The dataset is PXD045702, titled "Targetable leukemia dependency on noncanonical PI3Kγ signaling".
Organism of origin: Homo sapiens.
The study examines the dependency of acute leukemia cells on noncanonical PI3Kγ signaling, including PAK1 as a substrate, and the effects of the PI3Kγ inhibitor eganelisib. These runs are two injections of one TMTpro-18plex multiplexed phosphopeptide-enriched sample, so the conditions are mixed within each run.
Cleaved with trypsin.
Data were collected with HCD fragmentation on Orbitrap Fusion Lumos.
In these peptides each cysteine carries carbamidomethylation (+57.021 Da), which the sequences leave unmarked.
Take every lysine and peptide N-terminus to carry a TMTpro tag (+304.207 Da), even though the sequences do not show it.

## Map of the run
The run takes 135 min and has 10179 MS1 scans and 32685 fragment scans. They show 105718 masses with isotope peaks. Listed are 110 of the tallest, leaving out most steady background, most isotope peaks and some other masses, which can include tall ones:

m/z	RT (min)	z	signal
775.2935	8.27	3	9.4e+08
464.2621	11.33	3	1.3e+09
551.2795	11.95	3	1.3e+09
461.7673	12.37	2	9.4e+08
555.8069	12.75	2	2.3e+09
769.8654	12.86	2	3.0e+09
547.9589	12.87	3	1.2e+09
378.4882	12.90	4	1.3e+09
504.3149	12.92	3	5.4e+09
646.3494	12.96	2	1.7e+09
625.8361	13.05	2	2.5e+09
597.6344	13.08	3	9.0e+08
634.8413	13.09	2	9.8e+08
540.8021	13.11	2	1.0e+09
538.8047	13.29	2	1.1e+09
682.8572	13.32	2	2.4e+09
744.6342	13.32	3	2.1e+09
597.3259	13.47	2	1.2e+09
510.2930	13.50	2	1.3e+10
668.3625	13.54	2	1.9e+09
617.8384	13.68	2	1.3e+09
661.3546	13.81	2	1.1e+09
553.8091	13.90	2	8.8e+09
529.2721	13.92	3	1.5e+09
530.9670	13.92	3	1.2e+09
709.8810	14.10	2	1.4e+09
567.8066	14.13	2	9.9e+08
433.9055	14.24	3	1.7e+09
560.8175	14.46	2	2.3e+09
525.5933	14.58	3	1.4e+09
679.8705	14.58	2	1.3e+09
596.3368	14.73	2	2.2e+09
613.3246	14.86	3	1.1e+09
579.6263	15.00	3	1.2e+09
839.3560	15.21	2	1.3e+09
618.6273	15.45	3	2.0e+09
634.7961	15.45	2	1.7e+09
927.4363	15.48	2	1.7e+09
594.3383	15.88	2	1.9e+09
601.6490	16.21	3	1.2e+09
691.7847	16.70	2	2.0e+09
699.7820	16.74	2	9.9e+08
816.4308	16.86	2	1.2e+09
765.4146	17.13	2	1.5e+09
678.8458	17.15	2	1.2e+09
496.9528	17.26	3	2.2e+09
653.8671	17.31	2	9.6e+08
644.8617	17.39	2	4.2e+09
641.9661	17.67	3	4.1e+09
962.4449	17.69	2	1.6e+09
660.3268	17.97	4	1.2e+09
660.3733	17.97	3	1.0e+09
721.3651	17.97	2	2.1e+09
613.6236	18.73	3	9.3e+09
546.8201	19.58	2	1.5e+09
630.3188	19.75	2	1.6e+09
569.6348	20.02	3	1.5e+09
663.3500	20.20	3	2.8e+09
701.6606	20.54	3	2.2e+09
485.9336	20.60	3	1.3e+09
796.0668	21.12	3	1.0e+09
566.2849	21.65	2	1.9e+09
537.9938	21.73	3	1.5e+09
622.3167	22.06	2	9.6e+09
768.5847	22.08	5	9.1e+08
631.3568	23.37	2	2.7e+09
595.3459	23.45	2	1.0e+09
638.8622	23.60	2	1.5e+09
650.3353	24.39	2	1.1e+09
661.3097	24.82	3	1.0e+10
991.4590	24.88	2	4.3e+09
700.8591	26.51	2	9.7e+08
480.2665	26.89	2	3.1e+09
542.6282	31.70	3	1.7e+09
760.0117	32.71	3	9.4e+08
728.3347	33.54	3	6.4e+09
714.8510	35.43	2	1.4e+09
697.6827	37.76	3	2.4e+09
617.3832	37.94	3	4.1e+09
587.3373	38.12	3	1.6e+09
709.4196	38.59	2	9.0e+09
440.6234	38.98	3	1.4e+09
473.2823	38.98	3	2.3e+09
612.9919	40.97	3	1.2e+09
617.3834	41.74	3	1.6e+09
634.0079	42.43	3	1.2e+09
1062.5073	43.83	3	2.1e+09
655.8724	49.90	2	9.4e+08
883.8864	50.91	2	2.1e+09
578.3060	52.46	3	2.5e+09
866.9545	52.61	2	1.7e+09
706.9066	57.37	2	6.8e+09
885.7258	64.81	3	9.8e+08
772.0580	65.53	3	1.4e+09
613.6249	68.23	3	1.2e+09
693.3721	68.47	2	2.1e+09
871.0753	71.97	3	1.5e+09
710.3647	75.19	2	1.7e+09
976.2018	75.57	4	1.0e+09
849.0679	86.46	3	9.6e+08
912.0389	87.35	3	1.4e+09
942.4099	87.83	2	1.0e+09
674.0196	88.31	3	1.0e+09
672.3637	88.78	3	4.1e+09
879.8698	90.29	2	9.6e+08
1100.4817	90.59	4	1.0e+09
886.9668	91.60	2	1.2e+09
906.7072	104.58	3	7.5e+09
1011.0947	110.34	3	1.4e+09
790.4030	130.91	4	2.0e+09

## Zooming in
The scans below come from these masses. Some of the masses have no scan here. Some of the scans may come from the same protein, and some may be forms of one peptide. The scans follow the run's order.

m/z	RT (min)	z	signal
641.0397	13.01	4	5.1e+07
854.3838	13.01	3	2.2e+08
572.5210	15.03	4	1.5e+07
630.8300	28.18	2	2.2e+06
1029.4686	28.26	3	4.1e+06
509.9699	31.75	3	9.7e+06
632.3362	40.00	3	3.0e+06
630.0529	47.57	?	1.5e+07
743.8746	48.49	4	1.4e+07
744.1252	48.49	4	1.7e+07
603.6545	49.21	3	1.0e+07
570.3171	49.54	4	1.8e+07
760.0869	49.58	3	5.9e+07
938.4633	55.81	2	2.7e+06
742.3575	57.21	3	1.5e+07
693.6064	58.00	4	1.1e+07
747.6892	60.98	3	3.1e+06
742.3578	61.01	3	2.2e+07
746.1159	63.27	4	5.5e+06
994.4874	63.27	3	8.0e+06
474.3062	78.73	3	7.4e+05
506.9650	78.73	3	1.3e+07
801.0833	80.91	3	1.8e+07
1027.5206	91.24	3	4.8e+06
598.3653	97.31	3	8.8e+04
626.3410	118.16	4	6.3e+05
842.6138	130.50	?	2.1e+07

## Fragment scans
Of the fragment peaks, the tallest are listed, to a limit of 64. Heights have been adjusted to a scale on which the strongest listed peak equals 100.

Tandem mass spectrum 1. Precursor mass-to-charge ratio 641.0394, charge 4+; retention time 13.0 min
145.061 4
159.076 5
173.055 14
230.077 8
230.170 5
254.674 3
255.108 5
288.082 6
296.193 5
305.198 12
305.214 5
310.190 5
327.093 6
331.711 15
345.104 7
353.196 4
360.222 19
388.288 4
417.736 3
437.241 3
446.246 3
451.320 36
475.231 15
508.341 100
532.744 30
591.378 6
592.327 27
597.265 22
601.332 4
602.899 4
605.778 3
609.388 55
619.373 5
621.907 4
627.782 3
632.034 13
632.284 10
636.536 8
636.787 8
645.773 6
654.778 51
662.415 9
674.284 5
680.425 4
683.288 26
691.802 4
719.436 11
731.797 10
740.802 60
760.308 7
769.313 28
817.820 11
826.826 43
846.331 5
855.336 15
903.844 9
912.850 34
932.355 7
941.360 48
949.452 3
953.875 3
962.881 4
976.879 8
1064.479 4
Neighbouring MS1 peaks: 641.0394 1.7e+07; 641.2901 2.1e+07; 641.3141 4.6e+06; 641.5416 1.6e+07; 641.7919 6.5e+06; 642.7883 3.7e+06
Marked peaks: 451.320 y_1 +K | 508.341 y_2 +G | 254.674 y_2^2 | 609.388 y_3 +T | 305.198 y_3^2 | 680.425 y_4 +A | 353.196 b_3^2 +ERD | 949.452 b_5 +ED | 475.231 b_5^2 | 1064.479 b_6 +D | 532.744 b_6^2 | 597.265 b_7^2 +E | 654.778 b_8^2 +D | 683.288 b_9^2 +G | 740.802 b_10^2 +D | 769.313 b_11^2 +G | 826.826 b_12^2 +D | 855.336 b_13^2 +G | 912.850 b_14^2 +D | 941.360 b_15^2 +G | 976.879 b_16^2 +A | 591.378 y_3-H2O | 296.193 y_3-H2O^2 | 662.415 y_4-H2O | 331.711 y_4-H2O^2 | 719.436 y_5-H2O | 360.222 y_5-H2O^2 | 417.736 y_6-H2O^2 | 446.246 y_7-H2O^2 | 645.773 b_8-H2O^2 | 674.284 b_9-H2O^2 | 731.797 b_10-H2O^2 | 760.308 b_11-H2O^2 | 817.820 b_12-H2O^2 | 846.331 b_13-H2O^2 | 903.844 b_14-H2O^2 | 932.355 b_15-H2O^2 | 636.536 precursor-H2O^4 | 636.787 precursor-NH3^4 | 145.061 DG-CO internal | 159.076 TG internal | 173.055 DG internal | 230.077 GDG internal | 288.082 DGD internal | 345.104 DGDG internal | 305.214 tag ion
Peptide matches:
  ERDEDDEDGDGDGDGATGK [99%]
Source protein: Methionine aminopeptidase 2 (METAP2, P50579)

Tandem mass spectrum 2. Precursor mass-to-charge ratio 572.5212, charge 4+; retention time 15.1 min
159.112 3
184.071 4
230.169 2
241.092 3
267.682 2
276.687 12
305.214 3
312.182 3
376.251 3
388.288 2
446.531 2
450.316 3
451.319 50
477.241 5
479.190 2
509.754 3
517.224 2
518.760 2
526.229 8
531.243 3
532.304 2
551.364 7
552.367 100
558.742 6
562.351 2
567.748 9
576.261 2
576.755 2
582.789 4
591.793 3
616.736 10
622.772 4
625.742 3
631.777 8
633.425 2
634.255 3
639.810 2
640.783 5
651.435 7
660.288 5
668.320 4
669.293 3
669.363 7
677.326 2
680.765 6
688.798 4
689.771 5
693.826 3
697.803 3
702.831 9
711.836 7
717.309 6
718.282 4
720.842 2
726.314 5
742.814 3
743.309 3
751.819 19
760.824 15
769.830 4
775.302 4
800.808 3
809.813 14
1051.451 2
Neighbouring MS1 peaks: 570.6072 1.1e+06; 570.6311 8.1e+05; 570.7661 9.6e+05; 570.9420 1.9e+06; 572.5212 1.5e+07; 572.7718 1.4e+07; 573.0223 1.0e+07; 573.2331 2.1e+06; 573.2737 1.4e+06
Marked peaks: 451.319 y_1 +K | 552.367 y_2 +T | 276.687 y_2^2 | 651.435 y_3 +V | 376.251 b_1 +A | 625.742 b_8^2 | 689.771 b_9^2 +Q | 718.282 b_10^2 +G | 775.302 b_12^2 +GG | 267.682 y_2-H2O^2 | 633.425 y_3-H2O | 532.304 b_3-H3PO4 | 669.363 b_4-H3PO4 | 1051.451 b_7-H3PO4 | 526.229 b_7-H3PO4^2 | 576.755 b_8-H3PO4^2 | 616.736 b_8-H2O^2 | 640.783 b_9-H3PO4^2 | 680.765 b_9-H2O^2 | 669.293 b_10-H3PO4^2 | 697.803 b_11-H3PO4^2 | 726.314 b_12-H3PO4^2 | 769.830 b_13-H3PO4^2 | 809.813 b_13-H2O^2 | 305.214 tag ion
Peptide matches:
  ASS[Phospho]HS[Phospho]SQTQGGGSVTK [30%]
  AS[Phospho]SHS[Phospho]SQTQGGGSVTK [25%]
  ASS[Phospho]HSS[Phospho]QTQGGGSVTK [20%]
  AS[Phospho]SHSS[Phospho]QTQGGGSVTK [15%]
Too few site-determining ions to place the modification firmly.
Source protein: Prelamin-A/C (LMNA, P02545)

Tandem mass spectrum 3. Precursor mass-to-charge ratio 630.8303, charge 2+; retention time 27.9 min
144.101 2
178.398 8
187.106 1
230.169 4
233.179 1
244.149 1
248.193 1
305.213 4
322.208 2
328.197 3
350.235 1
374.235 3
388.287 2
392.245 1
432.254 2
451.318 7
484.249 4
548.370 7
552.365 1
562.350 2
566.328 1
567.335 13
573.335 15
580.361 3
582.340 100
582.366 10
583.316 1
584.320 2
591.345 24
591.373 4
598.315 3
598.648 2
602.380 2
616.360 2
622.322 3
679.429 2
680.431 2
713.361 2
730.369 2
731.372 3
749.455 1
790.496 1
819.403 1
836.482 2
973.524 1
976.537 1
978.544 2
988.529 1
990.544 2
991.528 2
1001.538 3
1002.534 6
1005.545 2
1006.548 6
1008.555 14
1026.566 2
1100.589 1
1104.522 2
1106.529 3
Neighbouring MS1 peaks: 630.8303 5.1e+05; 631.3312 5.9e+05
Marked peaks: nothing assigned
Peptide matches: none found

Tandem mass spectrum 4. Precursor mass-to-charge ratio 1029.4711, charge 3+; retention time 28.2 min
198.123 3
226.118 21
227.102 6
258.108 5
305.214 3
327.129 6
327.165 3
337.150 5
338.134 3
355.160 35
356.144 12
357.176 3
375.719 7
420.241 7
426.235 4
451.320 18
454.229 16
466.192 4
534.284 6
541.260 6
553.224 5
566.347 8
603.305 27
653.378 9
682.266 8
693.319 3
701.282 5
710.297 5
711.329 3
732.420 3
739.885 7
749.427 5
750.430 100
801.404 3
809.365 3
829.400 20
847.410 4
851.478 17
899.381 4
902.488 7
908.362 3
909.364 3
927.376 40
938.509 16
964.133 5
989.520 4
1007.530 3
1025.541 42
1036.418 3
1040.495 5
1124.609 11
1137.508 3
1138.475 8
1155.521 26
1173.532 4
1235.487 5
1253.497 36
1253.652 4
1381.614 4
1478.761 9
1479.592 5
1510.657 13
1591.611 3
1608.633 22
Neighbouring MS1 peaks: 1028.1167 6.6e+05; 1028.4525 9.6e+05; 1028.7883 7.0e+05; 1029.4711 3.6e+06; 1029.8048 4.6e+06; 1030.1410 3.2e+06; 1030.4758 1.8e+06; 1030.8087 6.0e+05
Marked peaks: 451.320 y_1 +K | 566.347 y_2 +D | 653.378 y_3 +S | 750.430 y_4 +P | 375.719 y_4^2 | 851.478 y_5 +T | 938.509 y_6 +S | 1025.541 y_7 +S | 1124.609 y_8 +V | 1253.652 y_9 +E | 1478.761 y_11 +PQ | 739.885 y_11^2 | 420.241 b_1 +D | 534.284 b_2 +N | 701.282 b_3 +S[Phospho] | 927.376 b_5 +PE | 1138.475 b_7 +PN | 1253.497 b_8 +D | 1479.592 b_10 +PE | 1608.633 b_11 +E | 732.420 y_4-H2O | 1007.530 y_7-H2O | 603.305 b_3-H3PO4 | 829.400 b_5-H3PO4 | 909.364 b_5-H2O | 1040.495 b_7-H3PO4 | 1155.521 b_8-H3PO4 | 1235.487 b_8-H2O | 1381.614 b_10-H3PO4 | 1510.657 b_11-H3PO4 | 1591.611 b_11-NH3 | 899.381 a_5 | 198.123 PQ-CO internal | 226.118 PQ internal | 227.102 PE internal | 258.108 QE internal | 327.129 PND internal | 337.150 EPQ-H2O internal | 338.134 PEE-H2O internal | 355.160 EPQ internal | 356.144 PEE internal | 357.176 QEV internal | 454.229 PQEV internal | 541.260 PQEVS internal | 553.224 PEPND internal | 682.266 PNDPEE internal | 710.297 PEEPQE internal | 305.214 tag ion
Peptide matches:
  DNS[Phospho]PEPNDPEEPQEVSSTPSDK [99%]
Source protein: Sp110 nuclear body protein (SP110, Q9HB58)

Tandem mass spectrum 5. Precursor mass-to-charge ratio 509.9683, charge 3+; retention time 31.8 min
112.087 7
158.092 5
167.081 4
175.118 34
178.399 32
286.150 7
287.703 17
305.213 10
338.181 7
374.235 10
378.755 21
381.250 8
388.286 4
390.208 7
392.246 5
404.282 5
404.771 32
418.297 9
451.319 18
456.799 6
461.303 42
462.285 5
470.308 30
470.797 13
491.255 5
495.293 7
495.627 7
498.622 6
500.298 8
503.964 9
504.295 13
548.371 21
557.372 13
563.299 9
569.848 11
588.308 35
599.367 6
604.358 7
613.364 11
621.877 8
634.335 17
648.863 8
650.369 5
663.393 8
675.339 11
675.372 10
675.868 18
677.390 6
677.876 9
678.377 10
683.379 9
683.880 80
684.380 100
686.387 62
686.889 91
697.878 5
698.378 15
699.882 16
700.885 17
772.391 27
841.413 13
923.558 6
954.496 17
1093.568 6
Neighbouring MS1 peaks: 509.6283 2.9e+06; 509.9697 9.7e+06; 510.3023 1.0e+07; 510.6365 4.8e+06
Marked peaks: 175.118 y_1 +R | 390.208 y_3 +SQ | 491.255 y_4 +T | 588.308 y_5 +P | 675.339 y_6 +S | 772.391 y_7 +P | 841.413 y_8 +S[Dehydrated] | 954.496 y_9 +L | 418.297 b_1 +L | 287.703 b_2^2 +R | 378.755 b_4^2 +LS[Dehydrated] | 470.797 b_6^2 +PS | 569.848 b_8^2 +PT | 613.364 b_9^2 +S | 677.390 b_10^2 +Q | 158.092 y_1-NH3 | 286.150 y_2-NH3 | 1093.568 y_10-NH3 | 557.372 b_2-NH3 | 923.558 b_6-NH3 | 462.285 b_6-NH3^2 | 604.358 b_9-H2O^2 | 503.964 precursor-H2O^3 | 504.295 precursor-NH3^3 | 112.087 immonium R-NH3 | 305.213 tag ion
Peptide matches:
  LRLS[Dehydrated]PSPTSQR [90%]
Source protein: Prelamin-A/C (LMNA, P02545)

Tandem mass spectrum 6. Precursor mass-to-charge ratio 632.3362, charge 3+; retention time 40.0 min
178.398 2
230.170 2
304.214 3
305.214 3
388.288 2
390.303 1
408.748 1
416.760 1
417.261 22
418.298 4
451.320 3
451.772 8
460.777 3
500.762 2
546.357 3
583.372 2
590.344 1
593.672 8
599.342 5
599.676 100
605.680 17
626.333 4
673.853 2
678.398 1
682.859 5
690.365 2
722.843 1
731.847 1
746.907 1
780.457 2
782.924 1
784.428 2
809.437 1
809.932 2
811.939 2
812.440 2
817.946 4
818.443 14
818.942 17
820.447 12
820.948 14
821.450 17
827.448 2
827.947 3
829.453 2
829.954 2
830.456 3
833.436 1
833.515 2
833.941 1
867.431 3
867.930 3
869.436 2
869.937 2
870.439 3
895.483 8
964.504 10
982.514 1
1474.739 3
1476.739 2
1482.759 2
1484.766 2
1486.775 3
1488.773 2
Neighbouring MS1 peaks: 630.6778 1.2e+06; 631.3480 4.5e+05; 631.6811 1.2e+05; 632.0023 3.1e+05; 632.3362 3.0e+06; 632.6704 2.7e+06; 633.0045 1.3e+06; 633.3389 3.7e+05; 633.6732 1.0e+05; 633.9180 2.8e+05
Marked peaks: 451.320 y_1 +K | 304.214 y_2^2 +R | 833.515 y_4 +PE | 417.261 y_4^2 | 500.762 y_5^2 +S[Phospho] | 418.298 b_1 +L | 546.357 b_2 +Q | 780.457 b_4 +SF | 895.483 b_5 +D | 722.843 b_9^2 | 408.748 y_4-NH3^2 | 451.772 y_5-H3PO4^2 | 690.365 y_9-H3PO4^2 | 964.504 b_6-H3PO4 | 673.853 b_9-H3PO4^2 | 390.303 a_1 | 599.676 precursor-H3PO4^3 | 626.333 precursor-H2O^3 | 305.214 tag ion
Peptide matches:
  LQSFDS[Phospho]PERK [99%]
Source protein: RNA-binding protein 6 (RBM6, P78332)

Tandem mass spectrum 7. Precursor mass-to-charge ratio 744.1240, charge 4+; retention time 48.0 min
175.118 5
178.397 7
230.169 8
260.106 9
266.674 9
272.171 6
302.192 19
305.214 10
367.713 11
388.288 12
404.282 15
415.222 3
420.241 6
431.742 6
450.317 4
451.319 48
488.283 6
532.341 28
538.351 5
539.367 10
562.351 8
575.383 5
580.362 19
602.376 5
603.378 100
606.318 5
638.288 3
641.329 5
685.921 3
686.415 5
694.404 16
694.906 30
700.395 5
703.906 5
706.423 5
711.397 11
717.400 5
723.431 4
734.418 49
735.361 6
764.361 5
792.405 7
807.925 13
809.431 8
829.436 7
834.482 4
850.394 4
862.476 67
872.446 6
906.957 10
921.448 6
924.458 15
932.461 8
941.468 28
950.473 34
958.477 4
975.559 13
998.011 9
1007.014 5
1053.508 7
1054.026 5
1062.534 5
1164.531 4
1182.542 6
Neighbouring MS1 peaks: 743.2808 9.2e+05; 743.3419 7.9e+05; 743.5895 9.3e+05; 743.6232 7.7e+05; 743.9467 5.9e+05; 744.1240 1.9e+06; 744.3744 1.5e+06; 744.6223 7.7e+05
Marked peaks: 451.319 y_1 +K | 580.362 y_2 +E | 694.404 y_3 +N | 809.431 y_4 +D | 924.458 y_5 +D | 1053.508 y_6 +E | 1182.542 y_7 +E | 807.925 y_8^2 +K | 872.446 y_9^2 +E | 404.282 b_1 +V | 532.341 b_2 +Q | 603.378 b_3 +A | 734.418 b_4 +M | 862.476 b_5 +Q | 975.559 b_6 +I | 562.351 y_2-H2O | 792.405 y_4-NH3 | 1164.531 y_7-H2O | 906.957 y_10-H3PO4^2 | 950.473 y_11-H3PO4^2 | 1007.014 y_12-H3PO4^2 | 575.383 a_3 | 706.423 a_4 | 834.482 a_5 | 260.106 MQ internal | 305.214 tag ion
Peptide matches:
  VQAMQISS[Phospho]EKEEDDNEK as its M+1 isotope [90%]
  VQAMQIS[Phospho]SEKEEDDNEK as its M+1 isotope [5%]
Too few site-determining ions to place the modification firmly.
Source protein: Protein CDV3 homolog (CDV3, Q9UKY7)

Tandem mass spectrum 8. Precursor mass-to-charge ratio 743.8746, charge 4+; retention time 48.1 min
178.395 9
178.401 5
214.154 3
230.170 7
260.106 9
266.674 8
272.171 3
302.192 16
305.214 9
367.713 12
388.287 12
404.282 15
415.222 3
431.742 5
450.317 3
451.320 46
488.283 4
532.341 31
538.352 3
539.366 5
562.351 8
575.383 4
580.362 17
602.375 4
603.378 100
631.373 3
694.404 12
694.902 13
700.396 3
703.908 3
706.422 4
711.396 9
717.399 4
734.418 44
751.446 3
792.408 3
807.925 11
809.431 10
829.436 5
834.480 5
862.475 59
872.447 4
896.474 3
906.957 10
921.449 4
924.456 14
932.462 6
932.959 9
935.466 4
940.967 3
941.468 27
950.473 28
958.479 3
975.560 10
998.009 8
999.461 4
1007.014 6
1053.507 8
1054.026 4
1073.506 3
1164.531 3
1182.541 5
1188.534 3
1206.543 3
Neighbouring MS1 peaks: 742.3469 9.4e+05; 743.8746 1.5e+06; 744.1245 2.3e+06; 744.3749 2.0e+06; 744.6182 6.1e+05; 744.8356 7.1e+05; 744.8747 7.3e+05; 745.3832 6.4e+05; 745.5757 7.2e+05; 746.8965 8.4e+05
Marked peaks: 451.320 y_1 +K | 580.362 y_2 +E | 694.404 y_3 +N | 809.431 y_4 +D | 924.456 y_5 +D | 1053.507 y_6 +E | 1182.541 y_7 +E | 807.925 y_8^2 +K | 872.447 y_9^2 +E | 999.461 y_11^2 +SS[Phospho] | 404.282 b_1 +V | 532.341 b_2 +Q | 603.378 b_3 +A | 734.418 b_4 +M | 862.475 b_5 +Q | 975.560 b_6 +I | 562.351 y_2-H2O | 792.408 y_4-NH3 | 1164.531 y_7-H2O | 906.957 y_10-H3PO4^2 | 950.473 y_11-H3PO4^2 | 1007.014 y_12-H3PO4^2 | 575.383 a_3 | 706.422 a_4 | 834.480 a_5 | 260.106 MQ internal | 305.214 tag ion
Peptide matches:
  VQAMQISS[Phospho]EKEEDDNEK [90%]
  VQAMQIS[Phospho]SEKEEDDNEK [5%]
Too few site-determining ions to place the modification firmly.
Source protein: Protein CDV3 homolog (CDV3, Q9UKY7)

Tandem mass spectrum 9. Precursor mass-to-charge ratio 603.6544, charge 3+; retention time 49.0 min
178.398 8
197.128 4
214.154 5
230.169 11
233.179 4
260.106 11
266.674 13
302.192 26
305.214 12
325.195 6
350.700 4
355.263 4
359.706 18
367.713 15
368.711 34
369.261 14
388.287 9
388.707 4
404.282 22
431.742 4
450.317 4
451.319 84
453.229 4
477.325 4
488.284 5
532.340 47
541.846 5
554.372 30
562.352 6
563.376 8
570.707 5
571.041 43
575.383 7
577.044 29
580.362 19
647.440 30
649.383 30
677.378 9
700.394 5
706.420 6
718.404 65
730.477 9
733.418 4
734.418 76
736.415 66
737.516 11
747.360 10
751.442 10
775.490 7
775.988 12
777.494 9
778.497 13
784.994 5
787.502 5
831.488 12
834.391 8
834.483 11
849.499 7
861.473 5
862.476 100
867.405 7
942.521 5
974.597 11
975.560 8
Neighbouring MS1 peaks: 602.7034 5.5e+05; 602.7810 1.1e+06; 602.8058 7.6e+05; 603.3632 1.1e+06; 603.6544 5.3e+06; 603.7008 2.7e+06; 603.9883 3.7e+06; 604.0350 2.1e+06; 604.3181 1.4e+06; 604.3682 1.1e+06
Compared with scan 8, this peptide measures about 1163.53 Da lighter. Shared peaks include that scan's b_1, b_2, b_4, b_5, b_6, y_1 and y_2.
Marked peaks: 451.319 y_1 +K | 580.362 y_2 +E | 747.360 y_3 +S[Phospho] | 834.391 y_4 +S | 404.282 b_1 +V | 532.340 b_2 +Q | 734.418 b_4 +AM | 862.476 b_5 +Q | 975.560 b_6 +I | 562.352 y_2-H2O | 649.383 y_3-H3PO4 | 325.195 y_3-H3PO4^2 | 736.415 y_4-H3PO4 | 368.711 y_4-H3PO4^2 | 849.499 y_5-H3PO4 | 575.383 a_3 | 706.420 a_4 | 834.483 a_5 | 260.106 MQ internal | 305.214 tag ion
Peptide matches:
  VQAMQISS[Phospho]EK [99%]
Source protein: Protein CDV3 homolog (CDV3, Q9UKY7)

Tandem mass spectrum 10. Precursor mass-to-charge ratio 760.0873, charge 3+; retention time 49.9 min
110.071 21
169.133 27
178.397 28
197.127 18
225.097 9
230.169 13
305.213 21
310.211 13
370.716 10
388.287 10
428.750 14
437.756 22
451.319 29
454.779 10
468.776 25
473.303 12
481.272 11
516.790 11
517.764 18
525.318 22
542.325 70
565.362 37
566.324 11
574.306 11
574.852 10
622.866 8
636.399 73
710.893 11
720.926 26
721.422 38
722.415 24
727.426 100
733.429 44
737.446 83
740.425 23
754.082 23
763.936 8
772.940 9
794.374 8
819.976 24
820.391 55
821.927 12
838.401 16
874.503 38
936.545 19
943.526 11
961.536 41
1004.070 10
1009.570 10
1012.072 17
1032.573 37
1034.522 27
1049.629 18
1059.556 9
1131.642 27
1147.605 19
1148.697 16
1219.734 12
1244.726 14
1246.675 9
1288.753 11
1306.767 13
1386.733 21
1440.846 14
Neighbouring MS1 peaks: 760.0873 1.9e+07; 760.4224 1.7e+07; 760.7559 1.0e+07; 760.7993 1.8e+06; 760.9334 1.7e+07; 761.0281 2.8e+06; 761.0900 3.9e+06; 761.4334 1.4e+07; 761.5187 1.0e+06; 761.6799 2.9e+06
Marked peaks: 451.319 y_1 +K | 565.362 y_2 +N | 636.399 y_3 +A | 737.446 y_4 +T | 874.503 y_5 +H | 437.756 y_5^2 | 961.536 y_6 +S | 481.272 y_6^2 | 1032.573 y_7 +A | 516.790 y_7^2 | 1131.642 y_8 +V | 566.324 y_8^2 | 1244.726 y_9 +I | 622.866 y_9^2 | 1440.846 y_11 +PV | 720.926 y_11^2 | 819.976 y_13^2 +PT | 473.303 b_2 +PA | 838.401 b_5 +S[Phospho]PT | 1034.522 b_7 +PV | 1147.605 b_8 +I | 1246.675 b_9 +V | 821.927 b_13^2 | 428.750 y_5-H2O^2 | 943.526 y_6-H2O | 542.325 b_3-H3PO4 | 740.425 b_5-H3PO4 | 820.391 b_5-H2O | 936.545 b_7-H3PO4 | 1049.629 b_8-H3PO4 | 1148.697 b_9-H3PO4 | 1219.734 b_10-H3PO4 | 1306.767 b_11-H3PO4 | 1386.733 b_11-H2O | 722.415 b_12-H3PO4^2 | 772.940 b_13-H3PO4^2 | 727.426 precursor-H3PO4^3 | 754.082 precursor-H2O^3 | 169.133 PV-CO internal | 197.127 PV internal | 225.097 SH internal | 310.211 PVI internal | 110.071 immonium H | 305.213 tag ion | 721.422 y_11^2 iso1
Peptide matches:
  PAS[Phospho]PTPVIVASHTANK [90%]
Source protein: Coatomer subunit beta' (COPB2, P35606)

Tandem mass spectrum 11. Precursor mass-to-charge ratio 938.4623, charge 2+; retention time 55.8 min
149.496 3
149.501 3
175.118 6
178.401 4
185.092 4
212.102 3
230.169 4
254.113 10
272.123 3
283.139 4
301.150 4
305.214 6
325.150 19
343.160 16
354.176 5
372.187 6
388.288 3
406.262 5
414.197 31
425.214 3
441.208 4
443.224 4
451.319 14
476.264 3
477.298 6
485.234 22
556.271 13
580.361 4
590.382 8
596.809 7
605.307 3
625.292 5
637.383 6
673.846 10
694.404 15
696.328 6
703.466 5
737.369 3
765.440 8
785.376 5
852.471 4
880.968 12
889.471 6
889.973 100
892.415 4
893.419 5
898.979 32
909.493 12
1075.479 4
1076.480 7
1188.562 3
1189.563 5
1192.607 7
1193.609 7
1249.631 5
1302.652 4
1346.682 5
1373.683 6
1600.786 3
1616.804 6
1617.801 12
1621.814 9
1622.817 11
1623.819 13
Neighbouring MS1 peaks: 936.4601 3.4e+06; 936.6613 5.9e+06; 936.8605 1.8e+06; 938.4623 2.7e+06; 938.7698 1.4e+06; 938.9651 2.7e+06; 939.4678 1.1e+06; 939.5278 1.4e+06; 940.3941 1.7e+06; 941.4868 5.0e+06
Marked peaks: 175.118 y_1 +R | 476.264 y_4 +VAM | 605.307 y_5 +E | 892.415 y_8 +TGE | 406.262 b_1 +T | 477.298 b_2 +A | 590.382 b_3 +L | 703.466 b_4 +I | 1075.479 y_10-H3PO4 | 1188.562 y_11-H3PO4 | 889.471 precursor-H3PO4^2 | 305.214 tag ion | 893.419 y_8 iso1
Peptide matches:
  TALINS[Phospho]TGEEVAMR [90%]
Source protein: Prelamin-A/C (LMNA, P02545)

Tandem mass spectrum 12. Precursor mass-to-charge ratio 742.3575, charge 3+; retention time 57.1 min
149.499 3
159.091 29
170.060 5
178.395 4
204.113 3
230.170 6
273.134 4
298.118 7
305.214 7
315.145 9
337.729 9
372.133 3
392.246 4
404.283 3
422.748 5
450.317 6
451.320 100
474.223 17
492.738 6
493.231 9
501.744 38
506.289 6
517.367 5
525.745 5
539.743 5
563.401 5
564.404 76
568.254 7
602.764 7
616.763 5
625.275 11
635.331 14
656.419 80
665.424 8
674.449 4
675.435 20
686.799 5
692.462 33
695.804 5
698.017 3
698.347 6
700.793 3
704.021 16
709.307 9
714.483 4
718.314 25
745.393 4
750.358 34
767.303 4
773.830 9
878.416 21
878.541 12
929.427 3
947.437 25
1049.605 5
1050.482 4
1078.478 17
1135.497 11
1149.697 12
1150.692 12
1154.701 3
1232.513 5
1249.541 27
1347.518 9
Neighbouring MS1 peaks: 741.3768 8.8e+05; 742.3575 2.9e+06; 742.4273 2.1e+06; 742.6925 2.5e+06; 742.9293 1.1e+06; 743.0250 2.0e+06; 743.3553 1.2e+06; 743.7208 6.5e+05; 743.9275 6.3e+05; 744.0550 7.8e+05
Marked peaks: 451.320 y_1 +K | 564.404 y_2 +I | 692.462 y_3 +Q | 878.541 y_4 +W | 1049.605 y_6 +GN | 392.246 b_1 +S | 506.289 b_2 +N | 635.331 b_3 +E | 750.358 b_4 +D | 878.416 b_5 +Q | 1347.518 b_9 | 674.449 y_3-H2O | 675.435 y_3-NH3 | 947.437 b_6-H3PO4 | 1078.478 b_7-H3PO4 | 1135.497 b_8-H3PO4 | 1249.541 b_9-H3PO4 | 315.145 WQ internal | 159.091 immonium W | 305.214 tag ion
Peptide matches:
  SNEDQS[Phospho]MGNWQIK [99%]
Source protein: Prelamin-A/C (LMNA, P02545)

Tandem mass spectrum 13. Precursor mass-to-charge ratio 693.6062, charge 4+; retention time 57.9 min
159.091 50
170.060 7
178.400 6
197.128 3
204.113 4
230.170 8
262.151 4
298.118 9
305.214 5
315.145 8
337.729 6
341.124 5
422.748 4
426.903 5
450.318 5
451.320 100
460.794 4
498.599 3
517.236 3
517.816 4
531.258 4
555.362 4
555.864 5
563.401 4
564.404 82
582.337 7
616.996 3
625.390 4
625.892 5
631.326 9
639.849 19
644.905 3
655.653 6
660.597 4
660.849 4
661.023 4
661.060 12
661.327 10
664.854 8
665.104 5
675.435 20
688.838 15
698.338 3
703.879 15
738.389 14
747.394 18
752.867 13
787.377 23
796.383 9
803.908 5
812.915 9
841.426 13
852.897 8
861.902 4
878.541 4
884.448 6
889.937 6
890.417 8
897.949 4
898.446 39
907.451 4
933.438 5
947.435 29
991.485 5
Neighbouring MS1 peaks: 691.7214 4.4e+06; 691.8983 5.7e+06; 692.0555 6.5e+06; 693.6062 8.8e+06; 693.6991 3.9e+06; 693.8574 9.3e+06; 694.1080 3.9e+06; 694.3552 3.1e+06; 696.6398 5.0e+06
Relative to scan 12, this peptide measures about 546.35 Da heavier. Recurring here: that scan's y_1, y_2 and y_4.
Marked peaks: 451.320 y_1 +K | 564.404 y_2 +I | 878.541 y_4 +WQ | 631.326 b_5^2 | 688.838 b_6^2 +D | 752.867 b_7^2 +Q | 796.383 b_8^2 +S | 861.902 b_9^2 +M | 890.417 b_10^2 +G | 947.435 b_11^2 +N | 675.435 y_3-NH3 | 460.794 b_3-H3PO4^2 | 517.816 b_4-H3PO4^2 | 582.337 b_5-H3PO4^2 | 639.849 b_6-H3PO4^2 | 703.879 b_7-H3PO4^2 | 747.394 b_8-H3PO4^2 | 787.377 b_8-H2O^2 | 812.915 b_9-H3PO4^2 | 852.897 b_9-H2O^2 | 841.426 b_10-H3PO4^2 | 898.446 b_11-H3PO4^2 | 991.485 b_12-H3PO4^2 | 315.145 WQ internal | 159.091 immonium W | 305.214 tag ion
Peptide matches:
  NKS[Phospho]NEDQSMGNWQIK [99%]
Source protein: Prelamin-A/C (LMNA, P02545)

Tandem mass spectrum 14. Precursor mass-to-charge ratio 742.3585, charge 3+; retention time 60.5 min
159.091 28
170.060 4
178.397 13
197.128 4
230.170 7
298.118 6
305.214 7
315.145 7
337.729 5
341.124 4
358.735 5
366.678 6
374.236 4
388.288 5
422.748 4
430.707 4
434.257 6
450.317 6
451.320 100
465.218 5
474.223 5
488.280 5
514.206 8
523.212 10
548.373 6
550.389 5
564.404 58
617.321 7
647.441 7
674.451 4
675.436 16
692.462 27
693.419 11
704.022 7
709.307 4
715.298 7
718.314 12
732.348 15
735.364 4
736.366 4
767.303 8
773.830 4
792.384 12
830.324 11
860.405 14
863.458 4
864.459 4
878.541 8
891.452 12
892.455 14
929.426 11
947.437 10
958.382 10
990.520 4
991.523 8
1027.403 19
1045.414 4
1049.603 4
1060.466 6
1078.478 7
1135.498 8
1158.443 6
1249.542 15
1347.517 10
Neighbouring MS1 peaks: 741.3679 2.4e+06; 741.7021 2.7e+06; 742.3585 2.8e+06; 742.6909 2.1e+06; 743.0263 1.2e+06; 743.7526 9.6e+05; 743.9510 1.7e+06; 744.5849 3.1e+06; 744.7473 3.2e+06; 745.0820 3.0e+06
Same precursor as scan 12, but 3 min later. A modification may sit on another residue here, which would move the fragments between the two sites. Recurring here: that scan's b_9, y_1, y_2, y_3, y_4 and y_6.
Marked peaks: 451.320 y_1 +K | 564.404 y_2 +I | 692.462 y_3 +Q | 878.541 y_4 +W | 1049.603 y_6 +GN | 715.298 b_3 +S[Phospho]NE | 830.324 b_4 +D | 958.382 b_5 +Q | 1045.414 b_6 +S | 1347.517 b_9 +MGN | 674.451 y_3-H2O | 675.436 y_3-NH3 | 488.280 b_2-H3PO4 | 617.321 b_3-H3PO4 | 732.348 b_4-H3PO4 | 860.405 b_5-H3PO4 | 947.437 b_6-H3PO4 | 1027.403 b_6-H2O | 1078.478 b_7-H3PO4 | 1158.443 b_7-H2O | 1135.498 b_8-H3PO4 | 1249.542 b_9-H3PO4 | 315.145 WQ internal | 159.091 immonium W | 305.214 tag ion
Peptide matches:
  S[Phospho]NEDQSMGNWQIK [99%]
Source protein: Prelamin-A/C (LMNA, P02545)

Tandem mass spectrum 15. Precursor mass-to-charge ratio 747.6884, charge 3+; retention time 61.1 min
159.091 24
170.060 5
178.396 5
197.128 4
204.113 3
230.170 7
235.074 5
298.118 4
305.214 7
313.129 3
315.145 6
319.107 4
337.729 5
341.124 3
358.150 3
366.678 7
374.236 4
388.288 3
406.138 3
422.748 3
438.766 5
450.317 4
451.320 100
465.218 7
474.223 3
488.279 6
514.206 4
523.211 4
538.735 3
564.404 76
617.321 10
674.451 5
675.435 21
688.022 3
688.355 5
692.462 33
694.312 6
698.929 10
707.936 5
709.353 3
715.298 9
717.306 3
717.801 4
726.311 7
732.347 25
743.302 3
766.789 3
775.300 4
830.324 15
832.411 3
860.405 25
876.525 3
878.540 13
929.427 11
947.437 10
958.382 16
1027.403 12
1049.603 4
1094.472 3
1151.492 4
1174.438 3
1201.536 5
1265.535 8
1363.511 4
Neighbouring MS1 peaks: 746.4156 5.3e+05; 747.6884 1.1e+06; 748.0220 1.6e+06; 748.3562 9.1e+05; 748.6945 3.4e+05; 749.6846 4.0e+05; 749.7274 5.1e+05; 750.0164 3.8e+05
Compared with scan 14, this peptide measures about 15.99 Da heavier. Shared peaks include that scan's b_3, b_4, b_5, y_1, y_2, y_3, y_4 and y_6. Shifted by that mass: scan 14's b_9 to 1363.511.
Marked peaks: 451.320 y_1 +K | 564.404 y_2 +I | 692.462 y_3 +Q | 878.540 y_4 +W | 1049.603 y_6 +GN | 715.298 b_3 +S[Phospho]NE | 830.324 b_4 +D | 958.382 b_5 +Q | 1363.511 b_9 | 674.451 y_3-H2O | 675.435 y_3-NH3 | 488.279 b_2-H3PO4 | 617.321 b_3-H3PO4 | 732.347 b_4-H3PO4 | 860.405 b_5-H3PO4 | 947.437 b_6-H3PO4 | 1027.403 b_6-H2O | 1094.472 b_7-H3PO4 | 1174.438 b_7-H2O | 1151.492 b_8-H3PO4 | 1265.535 b_9-H3PO4 | 235.074 SM[Oxidation] internal | 315.145 WQ internal | 319.107 M[Oxidation]GN internal | 358.150 GNW internal | 406.138 SM[Oxidation]GN internal | 159.091 immonium W | 305.214 tag ion
Peptide matches:
  S[Phospho]NEDQSM[Oxidation]GNWQIK [99%]
Source protein: Prelamin-A/C (LMNA, P02545)

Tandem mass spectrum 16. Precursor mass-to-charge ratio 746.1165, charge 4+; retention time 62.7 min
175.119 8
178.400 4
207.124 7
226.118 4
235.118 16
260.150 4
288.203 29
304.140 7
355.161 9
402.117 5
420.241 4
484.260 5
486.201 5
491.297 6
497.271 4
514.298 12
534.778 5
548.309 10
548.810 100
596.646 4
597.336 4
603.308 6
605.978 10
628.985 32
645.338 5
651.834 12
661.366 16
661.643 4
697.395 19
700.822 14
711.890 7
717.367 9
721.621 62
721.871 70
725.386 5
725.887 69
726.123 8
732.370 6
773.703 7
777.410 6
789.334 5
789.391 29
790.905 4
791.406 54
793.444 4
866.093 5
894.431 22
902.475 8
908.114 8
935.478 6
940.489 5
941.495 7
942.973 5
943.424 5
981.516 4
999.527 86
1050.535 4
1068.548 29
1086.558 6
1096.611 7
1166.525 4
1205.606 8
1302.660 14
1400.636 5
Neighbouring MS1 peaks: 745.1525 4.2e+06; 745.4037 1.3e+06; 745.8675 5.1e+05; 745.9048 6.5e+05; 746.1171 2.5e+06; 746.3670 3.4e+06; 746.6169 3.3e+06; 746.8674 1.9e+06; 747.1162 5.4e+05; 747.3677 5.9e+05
Marked peaks: 175.119 y_1 +R | 288.203 y_2 +I | 514.298 y_4 +PE | 645.338 y_5 +M | 732.370 y_6 +S | 789.391 y_7 +G | 902.475 y_8 +L | 999.527 y_9 +P | 1166.525 y_10 +S[Phospho] | 1400.636 y_12 +PH | 700.822 y_12^2 | 943.424 y_16^2 | 420.241 b_1 +D | 491.297 b_3^2 +KE | 1096.611 b_4 +D | 548.810 b_4^2 | 597.336 b_5^2 +P | 661.366 b_6^2 +Q | 725.887 b_7^2 +E | 791.406 b_8^2 +M | 605.978 b_10^3 +PH | 661.643 b_11^3 +S[Phospho] | 497.271 y_4-NH3 | 981.516 y_9-H2O | 1068.548 y_10-H3PO4 | 534.778 y_10-H3PO4^2 | 1205.606 y_11-H3PO4 | 603.308 y_11-H3PO4^2 | 1302.660 y_12-H3PO4 | 651.834 y_12-H3PO4^2 | 894.431 y_16-H3PO4^2 | 717.367 b_7-NH3^2 | 942.973 b_11-H3PO4^2 | 721.621 precursor-H3PO4^4 | 207.124 PH-CO internal | 226.118 PQ internal | 235.118 PH internal | 355.161 PQE internal | 402.117 PHS[Phospho] internal | 486.201 PQEM internal | 721.871 precursor-H3PO4^4 iso1
Peptide matches:
  DKEDPQEMPHS[Phospho]PLGSMPEIR [99%]
Source protein: Sp110 nuclear body protein (SP110, Q9HB58)

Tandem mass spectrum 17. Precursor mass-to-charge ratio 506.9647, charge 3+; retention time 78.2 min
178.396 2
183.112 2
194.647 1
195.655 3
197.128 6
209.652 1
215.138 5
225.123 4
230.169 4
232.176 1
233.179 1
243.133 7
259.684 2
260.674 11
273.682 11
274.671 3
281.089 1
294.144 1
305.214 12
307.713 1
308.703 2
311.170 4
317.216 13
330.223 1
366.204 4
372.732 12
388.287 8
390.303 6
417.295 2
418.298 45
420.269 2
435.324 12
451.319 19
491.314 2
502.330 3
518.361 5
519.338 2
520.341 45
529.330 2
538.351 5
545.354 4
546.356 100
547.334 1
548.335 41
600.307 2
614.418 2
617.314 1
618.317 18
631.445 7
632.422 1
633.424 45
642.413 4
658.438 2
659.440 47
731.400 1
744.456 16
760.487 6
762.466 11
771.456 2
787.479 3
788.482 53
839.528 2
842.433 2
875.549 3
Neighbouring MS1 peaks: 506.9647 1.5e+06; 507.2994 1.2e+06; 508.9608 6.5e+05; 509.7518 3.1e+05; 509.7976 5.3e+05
Marked peaks: 451.319 y_1 +K | 618.317 y_2 +S[Phospho] | 731.400 y_3 +L | 366.204 y_3^2 | 418.298 b_1 +L | 546.356 b_2 +Q | 659.440 b_3 +L | 788.482 b_4 +E | 520.341 y_2-H3PO4 | 600.307 y_2-H2O | 260.674 y_2-H3PO4^2 | 633.424 y_3-H3PO4 | 317.216 y_3-H3PO4^2 | 762.466 y_4-H3PO4 | 842.433 y_4-H2O | 875.549 y_5-H3PO4 | 529.330 b_2-NH3 | 642.413 b_3-NH3 | 771.456 b_4-NH3 | 390.303 a_1 | 518.361 a_2 | 631.445 a_3 | 760.487 a_4 | 215.138 LE-CO internal | 225.123 LE-H2O internal | 243.133 LE internal | 281.089 LS[Phospho] internal | 305.214 tag ion
Peptide matches:
  LQLELS[Phospho]K [99%]
Source protein: Prelamin-A/C (LMNA, P02545) (or a close relative)

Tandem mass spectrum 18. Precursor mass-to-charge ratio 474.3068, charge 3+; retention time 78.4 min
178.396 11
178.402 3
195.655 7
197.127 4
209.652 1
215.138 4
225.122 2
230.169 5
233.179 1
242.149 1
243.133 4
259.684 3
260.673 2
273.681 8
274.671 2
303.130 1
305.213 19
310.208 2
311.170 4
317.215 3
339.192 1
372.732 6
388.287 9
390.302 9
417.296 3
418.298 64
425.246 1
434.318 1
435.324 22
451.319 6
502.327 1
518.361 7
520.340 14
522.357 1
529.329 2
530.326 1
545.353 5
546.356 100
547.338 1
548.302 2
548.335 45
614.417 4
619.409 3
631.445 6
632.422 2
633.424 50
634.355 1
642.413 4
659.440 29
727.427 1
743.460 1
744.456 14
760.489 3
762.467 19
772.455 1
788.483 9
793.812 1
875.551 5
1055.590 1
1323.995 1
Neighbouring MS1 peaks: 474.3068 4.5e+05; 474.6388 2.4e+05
Relative to scan 17, the neutral mass is about 97.97 Da lighter. Recurring here: scan 17's b_1, b_2, b_3, b_4 and y_1. Moved by the same mass, divided by the ion's charge: scan 17's y_2 to 520.340, y_3 to 633.424, y_3^2 to 317.215.
Marked peaks: 451.319 y_1 +K | 520.340 y_2 +S[Dehydrated] | 260.673 y_2^2 | 633.424 y_3 +L | 317.215 y_3^2 | 762.467 y_4 +E | 875.551 y_5 +L | 418.298 b_1 +L | 546.356 b_2 +Q | 659.440 b_3 +L | 788.483 b_4 +E | 502.327 y_2-H2O | 744.456 y_4-H2O | 372.732 y_4-H2O^2 | 529.329 b_2-NH3 | 642.413 b_3-NH3 | 390.302 a_1 | 518.361 a_2 | 631.445 a_3 | 760.489 a_4 | 215.138 LE-CO internal | 225.122 LE-H2O internal | 242.149 QL internal | 243.133 LE internal | 305.213 tag ion
Peptide matches:
  LQLELS[Dehydrated]K [90%]
Source protein: Prelamin-A/C (LMNA, P02545) (or a close relative)

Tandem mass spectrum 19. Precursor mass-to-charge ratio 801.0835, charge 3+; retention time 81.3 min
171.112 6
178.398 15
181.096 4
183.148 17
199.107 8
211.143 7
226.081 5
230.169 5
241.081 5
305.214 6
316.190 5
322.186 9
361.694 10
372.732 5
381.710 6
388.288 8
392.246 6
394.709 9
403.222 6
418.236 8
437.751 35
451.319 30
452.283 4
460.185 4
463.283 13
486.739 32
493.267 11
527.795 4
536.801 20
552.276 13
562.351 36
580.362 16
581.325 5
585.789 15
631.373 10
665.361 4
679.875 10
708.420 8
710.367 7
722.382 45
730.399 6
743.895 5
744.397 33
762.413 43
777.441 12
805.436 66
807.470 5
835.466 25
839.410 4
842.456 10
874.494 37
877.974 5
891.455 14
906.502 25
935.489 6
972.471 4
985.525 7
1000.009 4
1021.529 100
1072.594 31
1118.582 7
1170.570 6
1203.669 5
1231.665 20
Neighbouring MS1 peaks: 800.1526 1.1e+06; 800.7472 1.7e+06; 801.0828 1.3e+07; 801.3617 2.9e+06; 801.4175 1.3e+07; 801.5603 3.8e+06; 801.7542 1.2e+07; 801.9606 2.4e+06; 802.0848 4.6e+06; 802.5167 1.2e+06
Marked peaks: 451.319 y_1 +K | 580.362 y_2 +E | 708.420 y_3 +Q | 972.471 y_5 +PS[Phospho] | 486.739 y_5^2 | 1170.570 y_7 +PT | 585.789 y_7^2 | 392.246 b_1 +S | 463.283 b_2 +A | 562.351 b_3 +V | 722.382 b_4 +C | 835.466 b_5 +I | 906.502 b_6 +A | 1021.529 b_7 +D | 1118.582 b_8 +P | 1231.665 b_9 +L | 777.441 y_4-H3PO4 | 874.494 y_5-H3PO4 | 437.751 y_5-H3PO4^2 | 1072.594 y_7-H3PO4 | 536.801 y_7-H3PO4^2 | 807.470 a_5 | 1203.669 a_9 | 171.112 AV internal | 181.096 PT-H2O internal | 183.148 PL-CO internal | 199.107 PT internal | 211.143 PL internal | 460.185 CIAD internal | 305.214 tag ion
Peptide matches:
  SAVCIADPLPTPS[Phospho]QEK [99%]
Source protein: Ribonucleases P/MRP protein subunit POP1 (POP1, Q99575)

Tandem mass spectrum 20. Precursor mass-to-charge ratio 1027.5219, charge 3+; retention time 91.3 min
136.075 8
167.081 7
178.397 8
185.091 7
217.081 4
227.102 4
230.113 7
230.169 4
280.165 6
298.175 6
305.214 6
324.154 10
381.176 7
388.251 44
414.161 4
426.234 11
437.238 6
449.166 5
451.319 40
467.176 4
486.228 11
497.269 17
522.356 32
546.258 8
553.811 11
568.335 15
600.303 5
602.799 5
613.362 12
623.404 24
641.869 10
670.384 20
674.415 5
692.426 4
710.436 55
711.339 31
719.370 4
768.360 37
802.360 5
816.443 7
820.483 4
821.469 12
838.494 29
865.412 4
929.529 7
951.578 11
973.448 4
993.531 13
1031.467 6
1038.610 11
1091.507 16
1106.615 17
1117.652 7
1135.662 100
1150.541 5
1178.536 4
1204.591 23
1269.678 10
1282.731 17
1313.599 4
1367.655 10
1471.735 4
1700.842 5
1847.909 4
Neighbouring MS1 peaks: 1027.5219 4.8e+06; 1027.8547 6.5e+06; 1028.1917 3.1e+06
Marked peaks: 451.319 y_1 +K | 522.356 y_2 +A | 623.404 y_3 +T | 710.436 y_4 +S | 838.494 y_5 +Q | 951.578 y_6 +L | 1038.610 y_7 +S | 1135.662 y_8 +P | 568.335 y_8^2 | 1282.731 y_9 +F | 641.869 y_9^2 | 486.228 b_1 +T[Phospho] | 711.339 b_3 +PQ | 768.360 b_4 +G | 865.412 b_5 +P | 1091.507 b_7 +PE | 1204.591 b_8 +I | 1367.655 b_9 +Y | 692.426 y_4-H2O | 820.483 y_5-H2O | 821.469 y_5-NH3 | 1117.652 y_8-H2O | 613.362 b_3-H3PO4 | 670.384 b_4-H3PO4 | 993.531 b_7-H3PO4 | 1106.615 b_8-H3PO4 | 1269.678 b_9-H3PO4 | 1471.735 b_11-H3PO4 | 1700.842 b_13-H3PO4 | 1847.909 b_14-H3PO4 | 167.081 PS-H2O internal | 185.091 PS internal | 217.081 DT internal | 227.102 PE internal | 230.113 TQ internal | 280.165 PSL-H2O internal | 298.175 PSL internal | 324.154 PPE internal | 381.176 GPPE internal | 426.234 PSLQ internal | 437.238 PPEI internal | 467.176 YSDT internal | 600.303 PPEIY internal | 136.075 immonium Y | 305.214 tag ion
Peptide matches:
  T[Phospho]PQGPPEIYSDTQFPSLQSTAK [99%]
Source protein: Protein CDV3 homolog (CDV3, Q9UKY7)

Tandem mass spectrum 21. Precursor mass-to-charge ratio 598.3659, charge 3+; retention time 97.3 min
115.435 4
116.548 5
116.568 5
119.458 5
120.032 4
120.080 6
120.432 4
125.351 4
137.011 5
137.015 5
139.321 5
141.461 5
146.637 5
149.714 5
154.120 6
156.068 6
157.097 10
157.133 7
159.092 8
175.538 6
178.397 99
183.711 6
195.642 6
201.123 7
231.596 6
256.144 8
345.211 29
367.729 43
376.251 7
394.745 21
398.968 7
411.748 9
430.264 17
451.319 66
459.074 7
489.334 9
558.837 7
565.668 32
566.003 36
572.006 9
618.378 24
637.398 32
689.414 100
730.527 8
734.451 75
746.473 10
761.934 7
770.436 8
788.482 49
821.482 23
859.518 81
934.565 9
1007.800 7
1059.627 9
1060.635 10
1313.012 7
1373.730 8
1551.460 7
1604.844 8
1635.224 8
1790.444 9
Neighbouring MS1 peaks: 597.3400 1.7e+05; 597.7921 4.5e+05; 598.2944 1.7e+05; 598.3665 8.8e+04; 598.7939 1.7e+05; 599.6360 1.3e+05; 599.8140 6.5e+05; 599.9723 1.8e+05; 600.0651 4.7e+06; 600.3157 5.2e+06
Marked peaks: 451.319 y_1 +K | 637.398 y_2 +W | 734.451 y_3 +P | 367.729 y_3^2 | 821.482 y_4 +S | 934.565 y_5 +I | 376.251 b_1 +A | 489.334 b_2 +I | 618.378 b_3 +E | 689.414 b_4 +A | 788.482 b_5 +V | 859.518 b_6 +A | 1059.627 b_8 +IS | 201.123 IS internal | 159.092 immonium W | 1060.635 b_8 iso1
Peptide matches:
  AIEAVAISPWK [99%]
Source protein: Aminopeptidase B (RNPEP, Q9H4A4)

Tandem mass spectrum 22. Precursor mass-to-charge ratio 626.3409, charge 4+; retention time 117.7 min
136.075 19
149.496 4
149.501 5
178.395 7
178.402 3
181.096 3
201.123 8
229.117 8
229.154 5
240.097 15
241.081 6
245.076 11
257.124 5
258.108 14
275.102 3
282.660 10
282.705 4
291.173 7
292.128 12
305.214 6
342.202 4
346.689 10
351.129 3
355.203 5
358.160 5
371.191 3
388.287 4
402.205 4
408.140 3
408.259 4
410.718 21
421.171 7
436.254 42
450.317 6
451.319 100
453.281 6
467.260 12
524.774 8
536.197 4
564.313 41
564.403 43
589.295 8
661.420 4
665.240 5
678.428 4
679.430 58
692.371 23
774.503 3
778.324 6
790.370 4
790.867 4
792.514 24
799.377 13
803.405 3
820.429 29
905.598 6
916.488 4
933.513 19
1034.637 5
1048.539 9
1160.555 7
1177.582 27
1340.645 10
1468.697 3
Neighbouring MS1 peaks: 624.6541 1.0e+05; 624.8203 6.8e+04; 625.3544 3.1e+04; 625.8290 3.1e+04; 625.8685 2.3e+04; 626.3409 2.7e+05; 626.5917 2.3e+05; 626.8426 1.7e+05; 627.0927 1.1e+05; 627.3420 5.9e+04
Marked peaks: 451.319 y_1 +K | 564.403 y_2 +I | 282.705 y_2^2 | 679.430 y_3 +D | 792.514 y_4 +L | 905.598 y_5 +L | 1034.637 y_6 +E | 436.254 b_1 +M | 564.313 b_2 +Q | 692.371 b_3 +Q | 820.429 b_4 +Q | 933.513 b_5 +L | 1048.539 b_6 +D | 1177.582 b_7 +E | 1340.645 b_8 +Y | 1468.697 b_9 +Q | 661.420 y_3-H2O | 774.503 y_4-H2O | 803.405 b_4-NH3 | 916.488 b_5-NH3 | 1160.555 b_7-NH3 | 408.259 a_1 | 201.123 LD-CO internal | 229.117 LD internal | 240.097 QE-H2O internal | 245.076 DE internal | 257.124 QQ internal | 258.108 QE internal | 292.128 YQ internal | 342.202 LLD internal | 358.160 LDE internal | 371.191 QEL internal | 408.140 DEY internal | 421.171 EYQ internal | 536.197 DEYQ internal | 136.075 immonium Y | 305.214 tag ion
Peptide matches:
  MQQQLDEYQELLDIK [99%]
Source protein: Prelamin-A/C (LMNA, P02545)

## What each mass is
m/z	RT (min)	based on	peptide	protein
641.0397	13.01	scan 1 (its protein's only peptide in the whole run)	ERDEDDEDGDGDGDGATGK	METAP2 (rests on one peptide)
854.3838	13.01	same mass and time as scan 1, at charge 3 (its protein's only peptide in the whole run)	ERDEDDEDGDGDGDGATGK	METAP2 (rests on one peptide)
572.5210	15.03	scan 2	ASS[Phospho]HS[Phospho]SQTQGGGSVTK (site uncertain)	LMNA
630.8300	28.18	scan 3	unknown	-
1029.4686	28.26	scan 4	DNS[Phospho]PEPNDPEEPQEVSSTPSDK	SP110
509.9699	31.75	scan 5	LRLS[Dehydrated]PSPTSQR	LMNA
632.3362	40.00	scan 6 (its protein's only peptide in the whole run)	LQSFDS[Phospho]PERK	RBM6 (rests on one peptide)
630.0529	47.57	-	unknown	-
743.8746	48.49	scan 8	VQAMQISS[Phospho]EKEEDDNEK (site uncertain)	CDV3
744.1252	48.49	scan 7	VQAMQISS[Phospho]EKEEDDNEK as its M+1 isotope (site uncertain)	CDV3
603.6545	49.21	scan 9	VQAMQISS[Phospho]EK	CDV3
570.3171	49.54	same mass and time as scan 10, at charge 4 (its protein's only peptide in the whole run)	PAS[Phospho]PTPVIVASHTANK	COPB2 (rests on one peptide)
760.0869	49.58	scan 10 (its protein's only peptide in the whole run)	PAS[Phospho]PTPVIVASHTANK	COPB2 (rests on one peptide)
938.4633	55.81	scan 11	TALINS[Phospho]TGEEVAMR	LMNA
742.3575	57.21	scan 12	SNEDQS[Phospho]MGNWQIK	LMNA
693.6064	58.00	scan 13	NKS[Phospho]NEDQSMGNWQIK	LMNA
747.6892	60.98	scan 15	S[Phospho]NEDQSM[Oxidation]GNWQIK	LMNA
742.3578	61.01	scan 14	S[Phospho]NEDQSMGNWQIK	LMNA
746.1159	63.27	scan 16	DKEDPQEMPHS[Phospho]PLGSMPEIR	SP110
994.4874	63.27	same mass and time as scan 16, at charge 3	DKEDPQEMPHS[Phospho]PLGSMPEIR	SP110
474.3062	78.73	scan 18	LQLELS[Dehydrated]K	LMNA (or a close relative)
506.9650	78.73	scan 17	LQLELS[Phospho]K	LMNA (or a close relative)
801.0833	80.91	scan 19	SAVCIADPLPTPS[Phospho]QEK	POP1
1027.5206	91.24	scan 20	T[Phospho]PQGPPEIYSDTQFPSLQSTAK	CDV3
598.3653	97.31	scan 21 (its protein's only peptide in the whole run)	AIEAVAISPWK	RNPEP (rests on one peptide)
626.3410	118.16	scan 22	MQQQLDEYQELLDIK	LMNA
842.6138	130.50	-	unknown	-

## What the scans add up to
- Scans 2, 5, 11, 12, 13, 14, 15, 17, 18 and 22: 7 peptides of Prelamin-A/C (LMNA, P02545). These scans cover residues 102-108, 352-366, 387-397, 402-417, 456-470 and 528-541 of its 664 residues. 1 of the peptides could also come from a close relative.
- Scans 4 and 16: 2 peptides of Sp110 nuclear body protein (SP110, Q9HB58). These scans cover residues 234-275 of its 689 residues.
- Scans 7, 8, 9 and 20: 3 peptides of Protein CDV3 homolog (CDV3, Q9UKY7). These scans cover residues 100-116 and 182-203 of its 258 residues.